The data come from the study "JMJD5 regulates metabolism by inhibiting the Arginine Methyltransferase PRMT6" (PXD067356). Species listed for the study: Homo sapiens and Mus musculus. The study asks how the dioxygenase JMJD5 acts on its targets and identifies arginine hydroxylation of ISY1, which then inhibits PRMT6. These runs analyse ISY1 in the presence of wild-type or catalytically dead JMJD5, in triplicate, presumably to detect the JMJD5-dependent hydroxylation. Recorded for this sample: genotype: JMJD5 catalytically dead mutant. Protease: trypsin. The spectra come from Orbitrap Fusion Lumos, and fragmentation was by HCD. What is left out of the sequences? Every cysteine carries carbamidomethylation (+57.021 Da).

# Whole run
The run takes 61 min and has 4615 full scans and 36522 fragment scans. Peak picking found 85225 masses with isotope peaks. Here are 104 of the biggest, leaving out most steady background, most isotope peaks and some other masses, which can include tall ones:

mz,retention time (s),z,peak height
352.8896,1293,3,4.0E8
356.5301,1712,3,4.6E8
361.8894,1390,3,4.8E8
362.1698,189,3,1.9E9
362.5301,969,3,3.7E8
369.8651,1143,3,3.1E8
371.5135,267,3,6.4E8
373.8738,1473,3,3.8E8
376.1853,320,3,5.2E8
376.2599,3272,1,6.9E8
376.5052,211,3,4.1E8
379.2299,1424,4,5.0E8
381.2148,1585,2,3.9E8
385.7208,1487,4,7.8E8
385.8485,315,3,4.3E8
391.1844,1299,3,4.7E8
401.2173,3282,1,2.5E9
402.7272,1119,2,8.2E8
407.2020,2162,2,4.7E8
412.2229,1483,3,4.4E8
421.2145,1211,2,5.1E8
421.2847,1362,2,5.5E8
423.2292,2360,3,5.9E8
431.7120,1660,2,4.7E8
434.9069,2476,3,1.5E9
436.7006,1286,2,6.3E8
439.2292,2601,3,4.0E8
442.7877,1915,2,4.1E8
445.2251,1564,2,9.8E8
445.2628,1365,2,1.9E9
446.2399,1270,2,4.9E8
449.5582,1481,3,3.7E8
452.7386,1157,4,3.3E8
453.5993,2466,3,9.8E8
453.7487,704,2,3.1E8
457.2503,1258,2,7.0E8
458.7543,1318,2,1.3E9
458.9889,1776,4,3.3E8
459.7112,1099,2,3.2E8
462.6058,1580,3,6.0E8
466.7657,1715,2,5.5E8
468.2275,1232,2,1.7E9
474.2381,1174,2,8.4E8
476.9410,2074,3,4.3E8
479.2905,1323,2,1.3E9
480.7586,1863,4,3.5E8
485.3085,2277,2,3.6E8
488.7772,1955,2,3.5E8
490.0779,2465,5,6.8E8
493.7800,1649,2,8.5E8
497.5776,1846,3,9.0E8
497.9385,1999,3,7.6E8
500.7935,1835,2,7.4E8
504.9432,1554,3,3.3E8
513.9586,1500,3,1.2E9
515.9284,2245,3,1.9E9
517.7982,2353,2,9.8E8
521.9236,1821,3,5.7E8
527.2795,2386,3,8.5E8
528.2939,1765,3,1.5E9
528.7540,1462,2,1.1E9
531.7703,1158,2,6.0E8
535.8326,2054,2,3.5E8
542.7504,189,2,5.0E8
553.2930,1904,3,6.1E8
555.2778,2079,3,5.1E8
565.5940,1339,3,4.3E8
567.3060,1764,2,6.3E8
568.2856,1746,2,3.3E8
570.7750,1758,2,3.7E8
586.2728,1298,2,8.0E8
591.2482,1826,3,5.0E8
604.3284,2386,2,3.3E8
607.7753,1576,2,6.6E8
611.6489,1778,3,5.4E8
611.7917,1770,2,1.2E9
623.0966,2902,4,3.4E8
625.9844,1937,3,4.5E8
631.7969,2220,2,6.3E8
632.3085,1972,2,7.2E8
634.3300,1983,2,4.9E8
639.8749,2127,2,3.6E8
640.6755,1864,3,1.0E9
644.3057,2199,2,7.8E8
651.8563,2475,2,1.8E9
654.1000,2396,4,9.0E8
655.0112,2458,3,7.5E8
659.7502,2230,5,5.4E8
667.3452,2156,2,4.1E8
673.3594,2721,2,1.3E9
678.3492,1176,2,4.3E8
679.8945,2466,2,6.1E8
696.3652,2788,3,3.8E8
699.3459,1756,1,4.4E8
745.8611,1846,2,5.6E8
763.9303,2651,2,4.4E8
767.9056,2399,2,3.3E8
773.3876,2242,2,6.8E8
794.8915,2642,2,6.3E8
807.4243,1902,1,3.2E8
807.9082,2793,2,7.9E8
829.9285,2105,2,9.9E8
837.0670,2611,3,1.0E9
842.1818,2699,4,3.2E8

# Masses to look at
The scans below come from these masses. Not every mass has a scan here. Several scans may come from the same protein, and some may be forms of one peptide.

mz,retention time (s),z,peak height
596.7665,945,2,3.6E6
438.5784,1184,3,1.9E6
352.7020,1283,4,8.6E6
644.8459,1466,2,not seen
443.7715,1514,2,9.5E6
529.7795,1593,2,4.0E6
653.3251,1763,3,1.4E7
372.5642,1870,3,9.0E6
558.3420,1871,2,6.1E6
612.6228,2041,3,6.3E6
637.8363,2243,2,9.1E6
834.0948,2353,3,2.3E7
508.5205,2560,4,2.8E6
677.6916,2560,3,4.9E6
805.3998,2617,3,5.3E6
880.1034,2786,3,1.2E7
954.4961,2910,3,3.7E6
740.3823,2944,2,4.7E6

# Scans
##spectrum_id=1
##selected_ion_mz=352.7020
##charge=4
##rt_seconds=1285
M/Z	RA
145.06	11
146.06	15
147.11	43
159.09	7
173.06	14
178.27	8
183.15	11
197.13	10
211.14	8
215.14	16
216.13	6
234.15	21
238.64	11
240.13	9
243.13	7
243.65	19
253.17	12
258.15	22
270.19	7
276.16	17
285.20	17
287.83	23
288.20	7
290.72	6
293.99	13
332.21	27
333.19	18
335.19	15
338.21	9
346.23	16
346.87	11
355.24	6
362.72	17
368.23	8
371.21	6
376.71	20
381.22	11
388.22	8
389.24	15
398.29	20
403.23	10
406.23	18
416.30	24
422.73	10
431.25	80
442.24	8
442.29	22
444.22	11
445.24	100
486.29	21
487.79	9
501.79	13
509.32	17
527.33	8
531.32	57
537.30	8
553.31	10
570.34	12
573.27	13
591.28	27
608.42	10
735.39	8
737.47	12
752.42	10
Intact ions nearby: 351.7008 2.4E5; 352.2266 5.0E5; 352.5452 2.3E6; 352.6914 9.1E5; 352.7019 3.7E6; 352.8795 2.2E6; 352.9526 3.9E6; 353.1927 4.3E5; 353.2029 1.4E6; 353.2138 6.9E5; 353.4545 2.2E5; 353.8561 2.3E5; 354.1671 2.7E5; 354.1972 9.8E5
Putative peptide: RYRIYHLATSK
Certainty: 99%
Protein: Breast cancer type 2 susceptibility protein (BRCA2, P51587)
Ions assigned: 147.11 = y(1), 234.15 = y(2), 335.19 = y(3), 406.23 = y(4), 238.64 = b(3)++, 752.42 = b(5), 376.71 = b(5)++, 445.24 = b(6)++, 501.79 = b(7)++, 537.30 = b(8)++, 216.13 = y(2)-H2O, 388.22 = y(4)-H2O, 735.39 = b(5)-NH3

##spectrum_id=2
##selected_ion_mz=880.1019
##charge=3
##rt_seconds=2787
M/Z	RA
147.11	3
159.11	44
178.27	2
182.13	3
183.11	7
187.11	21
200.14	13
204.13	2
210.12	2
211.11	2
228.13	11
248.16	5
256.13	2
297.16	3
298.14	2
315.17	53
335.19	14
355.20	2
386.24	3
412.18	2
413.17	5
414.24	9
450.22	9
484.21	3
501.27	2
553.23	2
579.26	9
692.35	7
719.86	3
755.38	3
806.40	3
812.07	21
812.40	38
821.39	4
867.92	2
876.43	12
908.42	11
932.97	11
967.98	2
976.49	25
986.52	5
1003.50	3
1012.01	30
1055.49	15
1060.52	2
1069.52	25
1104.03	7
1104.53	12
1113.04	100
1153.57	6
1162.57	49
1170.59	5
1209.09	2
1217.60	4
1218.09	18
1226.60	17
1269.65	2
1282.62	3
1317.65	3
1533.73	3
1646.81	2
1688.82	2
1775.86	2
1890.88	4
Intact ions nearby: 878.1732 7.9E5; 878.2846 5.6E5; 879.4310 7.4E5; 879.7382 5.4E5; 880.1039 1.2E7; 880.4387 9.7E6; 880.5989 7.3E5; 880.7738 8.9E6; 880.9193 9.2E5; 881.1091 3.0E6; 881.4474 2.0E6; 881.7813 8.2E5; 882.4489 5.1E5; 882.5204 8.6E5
Putative peptide: SVQVSDASLQNARQVFSEIEDSTK
Certainty: 99%
Protein: Breast cancer type 2 susceptibility protein (BRCA2, P51587)
Ions assigned: 147.11 = y(1), 248.16 = y(2), 335.19 = y(3), 450.22 = y(4), 579.26 = y(5), 692.35 = y(6), 821.39 = y(7), 908.42 = y(8), 1055.49 = y(9), 1282.62 = y(11), 719.86 = y(12)++, 755.38 = y(13)++, 812.40 = y(14)++, 876.43 = y(15)++, 932.97 = y(16)++, 976.49 = y(17)++, 1012.01 = y(18)++, 1069.52 = y(19)++, 1113.04 = y(20)++, 1162.57 = y(21)++, 1226.60 = y(22)++, 187.11 = b(2), 315.17 = b(3), 414.24 = b(4), 501.27 = b(5), 867.92 = y(15)-NH3++, 967.98 = y(17)-NH3++, 1003.50 = y(18)-NH3++, 1060.52 = y(19)-H2O++, 1104.03 = y(20)-H2O++, 1104.53 = y(20)-NH3++, 1153.57 = y(21)-H2O++, 1217.60 = y(22)-H2O++, 1218.09 = y(22)-NH3++, 297.16 = b(3)-H2O, 298.14 = b(3)-NH3, 159.11 = a(2), 386.24 = a(4), 200.14 = int. VQ-CO, 228.13 = int. VQ

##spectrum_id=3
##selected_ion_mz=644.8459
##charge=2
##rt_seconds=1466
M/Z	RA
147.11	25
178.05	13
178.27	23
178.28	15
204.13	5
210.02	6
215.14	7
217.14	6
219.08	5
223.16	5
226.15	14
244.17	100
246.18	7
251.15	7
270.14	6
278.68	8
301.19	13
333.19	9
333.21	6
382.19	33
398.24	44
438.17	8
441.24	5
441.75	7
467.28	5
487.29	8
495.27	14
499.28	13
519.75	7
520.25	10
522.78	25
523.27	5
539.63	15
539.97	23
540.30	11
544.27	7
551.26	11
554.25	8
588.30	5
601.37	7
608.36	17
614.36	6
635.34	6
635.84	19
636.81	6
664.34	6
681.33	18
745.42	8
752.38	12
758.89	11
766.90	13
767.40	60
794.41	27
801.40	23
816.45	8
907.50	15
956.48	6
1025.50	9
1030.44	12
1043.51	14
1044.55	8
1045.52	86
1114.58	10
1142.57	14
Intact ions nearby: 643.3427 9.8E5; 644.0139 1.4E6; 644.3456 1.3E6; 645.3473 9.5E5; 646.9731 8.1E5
Putative peptide: LMHILHANDPK
Certainty: 99%
Protein: Breast cancer type 2 susceptibility protein (BRCA2, P51587)
Ions assigned: 147.11 = y(1), 244.17 = y(2), 544.27 = y(5), 681.33 = y(6), 794.41 = y(7), 907.50 = y(8), 1044.55 = y(9), 522.78 = y(9)++, 588.30 = y(10)++, 382.19 = b(3), 495.27 = b(4), 608.36 = b(5), 745.42 = b(6), 816.45 = b(7), 1045.52 = b(9), 523.27 = b(9)++, 1142.57 = b(10), 226.15 = y(2)-H2O, 217.14 = a(2), 467.28 = a(4), 1114.58 = a(10), 635.84 = p-H2O++, 223.16 = int. HI-CO, 251.15 = int. HI, 438.17 = int. HAND

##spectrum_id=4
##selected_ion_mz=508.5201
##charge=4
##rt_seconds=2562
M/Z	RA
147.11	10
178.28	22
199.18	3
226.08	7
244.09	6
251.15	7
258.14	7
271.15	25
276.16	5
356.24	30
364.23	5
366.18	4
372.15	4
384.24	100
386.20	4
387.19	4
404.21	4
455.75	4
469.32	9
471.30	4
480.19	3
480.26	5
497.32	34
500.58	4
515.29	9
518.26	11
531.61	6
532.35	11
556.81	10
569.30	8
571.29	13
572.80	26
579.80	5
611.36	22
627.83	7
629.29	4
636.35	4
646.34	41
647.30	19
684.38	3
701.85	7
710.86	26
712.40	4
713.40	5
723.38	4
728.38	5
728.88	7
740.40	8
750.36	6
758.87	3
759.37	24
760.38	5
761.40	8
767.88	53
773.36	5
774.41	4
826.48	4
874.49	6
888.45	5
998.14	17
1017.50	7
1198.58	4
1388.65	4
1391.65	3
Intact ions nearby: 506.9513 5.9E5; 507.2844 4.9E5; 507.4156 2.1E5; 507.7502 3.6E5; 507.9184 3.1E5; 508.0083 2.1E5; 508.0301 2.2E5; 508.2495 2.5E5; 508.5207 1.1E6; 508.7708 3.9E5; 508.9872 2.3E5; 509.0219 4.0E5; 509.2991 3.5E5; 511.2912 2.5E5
Putative peptide: RNLLNEFDRIIENQEK
Certainty: 99%
Protein: Breast cancer type 2 susceptibility protein (BRCA2, P51587)
Ions assigned: 147.11 = y(1), 276.16 = y(2), 404.21 = y(3), 518.26 = y(4), 647.30 = y(5), 760.38 = y(6), 515.29 = y(8)++, 572.80 = y(9)++, 646.34 = y(10)++, 710.86 = y(11)++, 767.88 = y(12)++, 271.15 = b(2), 384.24 = b(3), 497.32 = b(4), 611.36 = b(5), 740.40 = b(6), 579.80 = b(9)++, 636.35 = b(10)++, 258.14 = y(2)-H2O, 386.20 = y(3)-H2O, 387.19 = y(3)-NH3, 629.29 = y(5)-H2O, 701.85 = y(11)-H2O++, 758.87 = y(12)-H2O++, 759.37 = y(12)-NH3++, 723.38 = b(6)-NH3, 571.29 = b(9)-NH3++, 627.83 = b(10)-NH3++, 684.38 = b(11)-NH3++, 356.24 = a(3), 469.32 = a(4), 226.08 = int. NE-H2O, 244.09 = int. NE

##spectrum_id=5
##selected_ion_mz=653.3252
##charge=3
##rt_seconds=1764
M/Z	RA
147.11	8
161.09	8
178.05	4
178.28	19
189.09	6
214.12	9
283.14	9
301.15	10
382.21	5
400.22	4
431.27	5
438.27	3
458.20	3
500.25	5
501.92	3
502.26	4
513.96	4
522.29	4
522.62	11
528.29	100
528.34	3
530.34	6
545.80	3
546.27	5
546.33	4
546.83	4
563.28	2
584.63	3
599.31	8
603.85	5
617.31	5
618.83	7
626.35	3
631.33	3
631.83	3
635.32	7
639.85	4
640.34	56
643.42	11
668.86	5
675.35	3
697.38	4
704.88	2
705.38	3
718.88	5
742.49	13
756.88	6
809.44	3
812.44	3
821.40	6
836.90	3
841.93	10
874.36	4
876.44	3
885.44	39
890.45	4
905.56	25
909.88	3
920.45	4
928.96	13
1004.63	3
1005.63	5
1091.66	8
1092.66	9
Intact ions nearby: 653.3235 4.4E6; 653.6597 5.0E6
Putative peptide: TSSGLYIFRNEREEEK
Certainty: 90%
Protein: Breast cancer type 2 susceptibility protein (BRCA2, P51587)
Ions assigned: 147.11 = y(1), 675.35 = y(10)++, 756.88 = y(11)++, 885.44 = y(14)++, 928.96 = y(15)++, 189.09 = b(2), 876.44 = y(14)-H2O++, 920.45 = y(15)-NH3++, 161.09 = a(2)

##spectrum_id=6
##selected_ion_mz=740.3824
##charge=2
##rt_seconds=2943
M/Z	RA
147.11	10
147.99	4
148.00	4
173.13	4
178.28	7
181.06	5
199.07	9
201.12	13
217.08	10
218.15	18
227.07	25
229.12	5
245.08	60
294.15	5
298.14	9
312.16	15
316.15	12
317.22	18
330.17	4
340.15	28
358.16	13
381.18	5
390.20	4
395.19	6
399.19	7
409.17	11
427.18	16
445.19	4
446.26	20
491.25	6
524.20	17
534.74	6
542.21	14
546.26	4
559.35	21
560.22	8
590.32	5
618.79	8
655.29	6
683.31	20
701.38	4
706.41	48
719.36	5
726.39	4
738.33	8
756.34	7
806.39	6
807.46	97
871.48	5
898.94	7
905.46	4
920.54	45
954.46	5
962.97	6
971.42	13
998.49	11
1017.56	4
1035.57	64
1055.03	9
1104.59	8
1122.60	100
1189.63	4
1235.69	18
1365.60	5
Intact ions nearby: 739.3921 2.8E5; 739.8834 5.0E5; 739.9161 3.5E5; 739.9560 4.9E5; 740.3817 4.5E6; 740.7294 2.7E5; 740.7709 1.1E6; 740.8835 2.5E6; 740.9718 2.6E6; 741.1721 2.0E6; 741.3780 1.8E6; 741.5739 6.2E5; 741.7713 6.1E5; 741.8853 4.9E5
Putative peptide: EDLSDLTFLEVAK
Certainty: 99%
Protein: Breast cancer type 2 susceptibility protein (BRCA2, P51587)
Ions assigned: 147.11 = y(1), 218.15 = y(2), 317.22 = y(3), 446.26 = y(4), 559.35 = y(5), 706.41 = y(6), 807.46 = y(7), 920.54 = y(8), 1035.57 = y(9), 1122.60 = y(10), 1235.69 = y(11), 245.08 = b(2), 358.16 = b(3), 445.19 = b(4), 560.22 = b(5), 201.12 = y(2)-NH3, 1017.56 = y(9)-H2O, 1104.59 = y(10)-H2O, 227.07 = b(2)-H2O, 340.15 = b(3)-H2O, 427.18 = b(4)-H2O, 542.21 = b(5)-H2O, 655.29 = b(6)-H2O, 756.34 = b(7)-H2O, 217.08 = a(2), 330.17 = a(3), 229.12 = int. DL, 298.14 = int. DLS-H2O, 316.15 = int. DLS, 390.20 = int. FLE, 491.25 = int. TFLE

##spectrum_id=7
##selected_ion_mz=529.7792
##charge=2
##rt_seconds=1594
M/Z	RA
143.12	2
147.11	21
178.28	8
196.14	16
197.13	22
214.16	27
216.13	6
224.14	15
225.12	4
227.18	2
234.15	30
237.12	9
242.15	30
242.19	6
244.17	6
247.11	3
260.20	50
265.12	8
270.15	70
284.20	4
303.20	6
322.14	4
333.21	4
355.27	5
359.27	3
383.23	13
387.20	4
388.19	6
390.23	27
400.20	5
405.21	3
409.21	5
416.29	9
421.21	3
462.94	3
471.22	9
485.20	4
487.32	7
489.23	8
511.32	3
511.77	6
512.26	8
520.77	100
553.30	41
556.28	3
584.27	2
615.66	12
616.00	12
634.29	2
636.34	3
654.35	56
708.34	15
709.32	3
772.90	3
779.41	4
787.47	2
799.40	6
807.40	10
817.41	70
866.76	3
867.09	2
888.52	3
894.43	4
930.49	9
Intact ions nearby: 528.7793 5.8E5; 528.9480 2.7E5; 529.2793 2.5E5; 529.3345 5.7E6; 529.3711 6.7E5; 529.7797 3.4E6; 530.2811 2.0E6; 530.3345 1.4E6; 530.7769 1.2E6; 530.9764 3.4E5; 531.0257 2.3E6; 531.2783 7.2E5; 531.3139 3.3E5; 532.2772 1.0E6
Putative peptide: QLYTYGVSK
Certainty: 99%
Protein: Breast cancer type 2 susceptibility protein (BRCA2, P51587)
Ions assigned: 147.11 = y(1), 234.15 = y(2), 333.21 = y(3), 390.23 = y(4), 553.30 = y(5), 654.35 = y(6), 817.41 = y(7), 409.21 = y(7)++, 930.49 = y(8), 242.15 = b(2), 405.21 = b(3), 216.13 = y(2)-H2O, 636.34 = y(6)-H2O, 799.40 = y(7)-H2O, 400.20 = y(7)-H2O++, 224.14 = b(2)-H2O, 225.12 = b(2)-NH3, 387.20 = b(3)-H2O, 388.19 = b(3)-NH3, 489.23 = b(4)-NH3, 708.34 = b(6)-H2O, 709.32 = b(6)-NH3, 807.40 = b(7)-H2O, 894.43 = b(8)-H2O, 214.16 = a(2), 520.77 = p-H2O++, 237.12 = int. YT-CO, 247.11 = int. YT-H2O, 265.12 = int. YT, 322.14 = int. TYG, 421.21 = int. TYGV, 485.20 = int. YTYG

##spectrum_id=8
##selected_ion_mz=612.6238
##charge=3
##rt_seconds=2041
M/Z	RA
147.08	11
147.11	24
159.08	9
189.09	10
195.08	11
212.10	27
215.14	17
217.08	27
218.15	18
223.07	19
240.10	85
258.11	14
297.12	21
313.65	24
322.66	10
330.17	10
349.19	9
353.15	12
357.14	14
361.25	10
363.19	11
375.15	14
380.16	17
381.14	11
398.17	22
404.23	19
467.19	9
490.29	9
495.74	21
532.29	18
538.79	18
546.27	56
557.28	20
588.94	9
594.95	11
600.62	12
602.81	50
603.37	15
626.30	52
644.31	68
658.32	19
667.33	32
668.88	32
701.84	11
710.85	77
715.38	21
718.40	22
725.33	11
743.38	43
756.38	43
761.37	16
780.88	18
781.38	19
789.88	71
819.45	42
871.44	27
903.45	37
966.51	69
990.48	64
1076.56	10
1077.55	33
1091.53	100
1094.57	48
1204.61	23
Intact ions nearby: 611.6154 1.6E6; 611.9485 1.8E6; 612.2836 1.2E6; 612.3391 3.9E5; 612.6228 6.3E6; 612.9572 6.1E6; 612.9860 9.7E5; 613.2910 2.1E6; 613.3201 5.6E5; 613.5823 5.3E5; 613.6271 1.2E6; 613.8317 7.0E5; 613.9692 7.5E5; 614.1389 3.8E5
Putative peptide: EQGTSEITSFSHQWAK
Certainty: 99%
Protein: Breast cancer type 2 susceptibility protein (BRCA2, P51587)
Ions assigned: 147.11 = y(1), 218.15 = y(2), 404.23 = y(3), 532.29 = y(4), 756.38 = y(6), 903.45 = y(7), 990.48 = y(8), 495.74 = y(8)++, 1091.53 = y(9), 546.27 = y(9)++, 1204.61 = y(10), 602.81 = y(10)++, 667.33 = y(11)++, 710.85 = y(12)++, 761.37 = y(13)++, 789.88 = y(14)++, 258.11 = b(2), 658.32 = y(11)-H2O++, 701.84 = y(12)-H2O++, 780.88 = y(14)-H2O++, 240.10 = b(2)-H2O, 297.12 = b(3)-H2O, 398.17 = b(4)-H2O, 159.08 = int. GT, 189.09 = int. TS, 215.14 = int. IT, 217.08 = int. SE, 330.17 = int. SEI, 375.15 = int. GTSE, 781.38 = y(14)-H2O++ 13C

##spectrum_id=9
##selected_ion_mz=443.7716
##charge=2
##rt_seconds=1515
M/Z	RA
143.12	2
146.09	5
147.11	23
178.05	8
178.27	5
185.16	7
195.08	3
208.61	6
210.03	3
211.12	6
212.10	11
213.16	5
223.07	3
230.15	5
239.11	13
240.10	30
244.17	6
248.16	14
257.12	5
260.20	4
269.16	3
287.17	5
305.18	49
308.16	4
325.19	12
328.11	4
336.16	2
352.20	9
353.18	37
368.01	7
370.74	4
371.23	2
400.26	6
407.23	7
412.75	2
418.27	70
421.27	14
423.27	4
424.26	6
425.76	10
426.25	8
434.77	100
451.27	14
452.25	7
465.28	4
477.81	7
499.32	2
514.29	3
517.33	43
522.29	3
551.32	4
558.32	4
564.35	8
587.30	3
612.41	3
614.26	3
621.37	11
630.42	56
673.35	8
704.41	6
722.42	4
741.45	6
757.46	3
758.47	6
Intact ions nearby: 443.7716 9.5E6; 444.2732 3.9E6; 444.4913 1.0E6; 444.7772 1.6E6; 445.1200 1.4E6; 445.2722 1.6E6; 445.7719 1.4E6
Putative peptide: QQLVLGTK
Certainty: 99%
Protein: Breast cancer type 2 susceptibility protein (BRCA2, P51587)
Ions assigned: 147.11 = y(1), 248.16 = y(2), 305.18 = y(3), 418.27 = y(4), 517.33 = y(5), 630.42 = y(6), 758.47 = y(7), 257.12 = b(2), 230.15 = y(2)-H2O, 287.17 = y(3)-H2O, 400.26 = y(4)-H2O, 499.32 = y(5)-H2O, 612.41 = y(6)-H2O, 741.45 = y(7)-NH3, 370.74 = y(7)-H2O++, 371.23 = y(7)-NH3++, 239.11 = b(2)-H2O, 240.10 = b(2)-NH3, 352.20 = b(3)-H2O, 353.18 = b(3)-NH3, 451.27 = b(4)-H2O, 452.25 = b(4)-NH3, 564.35 = b(5)-H2O, 621.37 = b(6)-H2O, 722.42 = b(7)-H2O, 434.77 = p-H2O++, 185.16 = int. LV-CO, 213.16 = int. LV

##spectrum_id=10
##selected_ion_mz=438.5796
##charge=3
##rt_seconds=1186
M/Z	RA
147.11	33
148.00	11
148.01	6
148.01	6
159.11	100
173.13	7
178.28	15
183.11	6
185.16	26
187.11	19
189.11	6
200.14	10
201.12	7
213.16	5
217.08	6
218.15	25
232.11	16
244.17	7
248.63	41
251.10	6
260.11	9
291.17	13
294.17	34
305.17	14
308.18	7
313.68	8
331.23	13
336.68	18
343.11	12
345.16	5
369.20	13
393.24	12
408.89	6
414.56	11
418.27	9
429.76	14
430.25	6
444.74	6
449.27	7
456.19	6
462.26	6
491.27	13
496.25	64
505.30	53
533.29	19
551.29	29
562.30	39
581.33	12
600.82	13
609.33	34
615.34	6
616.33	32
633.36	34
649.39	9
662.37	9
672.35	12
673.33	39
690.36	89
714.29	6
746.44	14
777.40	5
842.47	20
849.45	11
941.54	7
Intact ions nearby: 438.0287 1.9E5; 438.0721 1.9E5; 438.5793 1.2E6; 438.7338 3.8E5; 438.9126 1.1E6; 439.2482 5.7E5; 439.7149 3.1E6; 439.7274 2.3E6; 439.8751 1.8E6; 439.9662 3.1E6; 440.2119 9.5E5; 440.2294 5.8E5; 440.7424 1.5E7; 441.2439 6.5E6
Putative peptide: IVCVSHETIKK
Certainty: 90%
Protein: Breast cancer type 2 susceptibility protein (BRCA2, P51587)
Ions assigned: 147.11 = y(1), 842.47 = y(7), 941.54 = y(8), 551.29 = y(9)++, 600.82 = y(10)++, 213.16 = b(2), 185.16 = a(2)

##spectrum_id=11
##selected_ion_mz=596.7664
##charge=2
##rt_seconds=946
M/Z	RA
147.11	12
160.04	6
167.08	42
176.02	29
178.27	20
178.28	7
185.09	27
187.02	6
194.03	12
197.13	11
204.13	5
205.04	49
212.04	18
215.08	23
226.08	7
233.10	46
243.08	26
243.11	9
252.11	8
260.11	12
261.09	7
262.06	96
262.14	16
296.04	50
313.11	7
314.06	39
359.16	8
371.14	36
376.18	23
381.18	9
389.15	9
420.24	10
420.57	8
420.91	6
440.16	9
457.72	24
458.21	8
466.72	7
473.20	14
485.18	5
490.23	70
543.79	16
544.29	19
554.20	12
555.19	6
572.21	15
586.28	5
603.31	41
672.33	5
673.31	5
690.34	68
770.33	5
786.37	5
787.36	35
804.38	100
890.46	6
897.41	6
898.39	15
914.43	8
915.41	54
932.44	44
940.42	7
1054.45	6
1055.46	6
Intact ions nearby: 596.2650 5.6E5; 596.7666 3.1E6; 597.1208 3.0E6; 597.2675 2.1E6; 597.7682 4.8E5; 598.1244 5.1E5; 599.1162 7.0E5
Putative peptide: EMQNSLNNDK
Certainty: 99%
Protein: Breast cancer type 2 susceptibility protein (BRCA2, P51587)
Ions assigned: 147.11 = y(1), 262.14 = y(2), 376.18 = y(3), 490.23 = y(4), 603.31 = y(5), 690.34 = y(6), 804.38 = y(7), 932.44 = y(8), 466.72 = y(8)++, 261.09 = b(2), 389.15 = b(3), 359.16 = y(3)-NH3, 473.20 = y(4)-NH3, 586.28 = y(5)-NH3, 672.33 = y(6)-H2O, 673.31 = y(6)-NH3, 786.37 = y(7)-H2O, 787.36 = y(7)-NH3, 914.43 = y(8)-H2O, 915.41 = y(8)-NH3, 457.72 = y(8)-H2O++, 458.21 = y(8)-NH3++, 243.08 = b(2)-H2O, 371.14 = b(3)-H2O, 485.18 = b(4)-H2O, 572.21 = b(5)-H2O, 233.10 = a(2), 243.11 = int. QN, 260.11 = int. MQ

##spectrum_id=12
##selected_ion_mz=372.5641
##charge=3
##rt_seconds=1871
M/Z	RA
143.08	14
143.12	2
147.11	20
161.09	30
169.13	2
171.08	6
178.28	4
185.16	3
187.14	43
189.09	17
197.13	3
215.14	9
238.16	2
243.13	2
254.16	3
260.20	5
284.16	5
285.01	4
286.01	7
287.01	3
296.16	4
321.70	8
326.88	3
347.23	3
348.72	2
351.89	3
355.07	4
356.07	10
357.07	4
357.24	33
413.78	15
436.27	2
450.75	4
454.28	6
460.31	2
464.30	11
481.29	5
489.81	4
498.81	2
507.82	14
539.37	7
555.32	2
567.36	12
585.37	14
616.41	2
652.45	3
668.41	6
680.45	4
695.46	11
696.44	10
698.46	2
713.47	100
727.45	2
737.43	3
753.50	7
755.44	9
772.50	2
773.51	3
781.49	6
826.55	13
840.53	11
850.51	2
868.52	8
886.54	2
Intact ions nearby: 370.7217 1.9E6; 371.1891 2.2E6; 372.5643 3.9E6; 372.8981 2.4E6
Putative peptide: TSTLPRISLK
Certainty: 99%
Protein: Breast cancer type 2 susceptibility protein (BRCA2, P51587)
Ions assigned: 147.11 = y(1), 260.20 = y(2), 347.23 = y(3), 460.31 = y(4), 616.41 = y(5), 713.47 = y(6), 357.24 = y(6)++, 826.55 = y(7), 413.78 = y(7)++, 464.30 = y(8)++, 507.82 = y(9)++, 189.09 = b(2), 695.46 = y(6)-H2O, 696.44 = y(6)-NH3, 348.72 = y(6)-NH3++, 498.81 = y(9)-H2O++, 171.08 = b(2)-H2O, 161.09 = a(2), 187.14 = int. TL-CO, 197.13 = int. TL-H2O, 215.14 = int. TL, 254.16 = int. PR, 454.28 = int. PRIS, 567.36 = int. PRISL

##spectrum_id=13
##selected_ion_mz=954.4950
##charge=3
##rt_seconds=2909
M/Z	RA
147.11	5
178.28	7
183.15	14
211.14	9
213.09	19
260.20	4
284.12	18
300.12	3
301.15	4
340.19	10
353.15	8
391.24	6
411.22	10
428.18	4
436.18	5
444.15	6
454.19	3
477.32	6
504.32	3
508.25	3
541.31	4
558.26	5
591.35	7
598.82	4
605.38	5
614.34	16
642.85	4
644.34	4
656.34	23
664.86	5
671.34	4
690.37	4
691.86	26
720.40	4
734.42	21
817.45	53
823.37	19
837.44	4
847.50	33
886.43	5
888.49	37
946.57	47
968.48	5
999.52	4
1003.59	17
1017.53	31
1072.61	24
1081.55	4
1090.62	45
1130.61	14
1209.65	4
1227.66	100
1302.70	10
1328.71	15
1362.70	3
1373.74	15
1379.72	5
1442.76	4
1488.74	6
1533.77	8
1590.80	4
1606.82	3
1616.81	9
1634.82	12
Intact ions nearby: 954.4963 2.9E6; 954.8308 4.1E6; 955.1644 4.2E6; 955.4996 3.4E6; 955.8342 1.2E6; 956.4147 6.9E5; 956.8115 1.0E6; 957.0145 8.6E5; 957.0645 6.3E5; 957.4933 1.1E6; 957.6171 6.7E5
Putative peptide: IILHGAELVGSPDACTPLEAPESLMLK
Certainty: 99%
Protein: Breast cancer type 2 susceptibility protein (BRCA2, P51587)
Ions assigned: 147.11 = y(1), 260.20 = y(2), 391.24 = y(3), 504.32 = y(4), 591.35 = y(5), 720.40 = y(6), 817.45 = y(7), 888.49 = y(8), 1017.53 = y(9), 1130.61 = y(10), 1227.66 = y(11), 614.34 = y(11)++, 1328.71 = y(12), 664.86 = y(12)++, 1488.74 = y(13), 886.43 = y(16)++, 477.32 = b(4), 605.38 = b(6), 734.42 = b(7), 847.50 = b(8), 946.57 = b(9), 1003.59 = b(10), 1090.62 = b(11), 1302.70 = b(13), 1373.74 = b(14), 1533.77 = b(15), 1634.82 = b(16), 999.52 = y(9)-H2O, 1209.65 = y(11)-H2O, 1072.61 = b(11)-H2O, 642.85 = b(13)-H2O++, 1616.81 = b(16)-H2O, 1606.82 = a(16), 183.15 = int. PL-CO, 211.14 = int. PL, 213.09 = int. PD, 284.12 = int. PDA, 300.12 = int. SPD, 340.19 = int. PLE, 411.22 = int. PLEA, 444.15 = int. PDAC, 558.26 = int. PESLM, 671.34 = int. PESLML

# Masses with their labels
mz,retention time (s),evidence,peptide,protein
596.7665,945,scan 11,EMQNSLNNDK,BRCA2
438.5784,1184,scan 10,IVCVSHETIKK,BRCA2
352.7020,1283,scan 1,RYRIYHLATSK,BRCA2
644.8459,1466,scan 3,LMHILHANDPK,BRCA2
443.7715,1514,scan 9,QQLVLGTK,BRCA2
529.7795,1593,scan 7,QLYTYGVSK,BRCA2
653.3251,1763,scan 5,TSSGLYIFRNEREEEK,BRCA2
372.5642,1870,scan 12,TSTLPRISLK,BRCA2
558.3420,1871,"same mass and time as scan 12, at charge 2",TSTLPRISLK,BRCA2
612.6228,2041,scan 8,EQGTSEITSFSHQWAK,BRCA2
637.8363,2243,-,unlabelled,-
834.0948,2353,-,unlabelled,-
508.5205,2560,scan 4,RNLLNEFDRIIENQEK,BRCA2
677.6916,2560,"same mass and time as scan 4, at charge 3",RNLLNEFDRIIENQEK,BRCA2
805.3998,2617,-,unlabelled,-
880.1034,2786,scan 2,SVQVSDASLQNARQVFSEIEDSTK,BRCA2
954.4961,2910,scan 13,IILHGAELVGSPDACTPLEAPESLMLK,BRCA2
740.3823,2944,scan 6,EDLSDLTFLEVAK,BRCA2

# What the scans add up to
- Scans 1, 2, 3, 4, 5, 6, 7, 8, 9, 10, 11, 12 and 13: 13 peptides of Breast cancer type 2 susceptibility protein (BRCA2, P51587). These scans cover residues 1382-1394, 1550-1565, 1593-1602, 1851-1861, 1985-2008, 2163-2170, 2287-2302, 2515-2524, 2539-2547, 2751-2777, 2834-2849, 3005-3015 and 3180-3190 of its 3418 residues.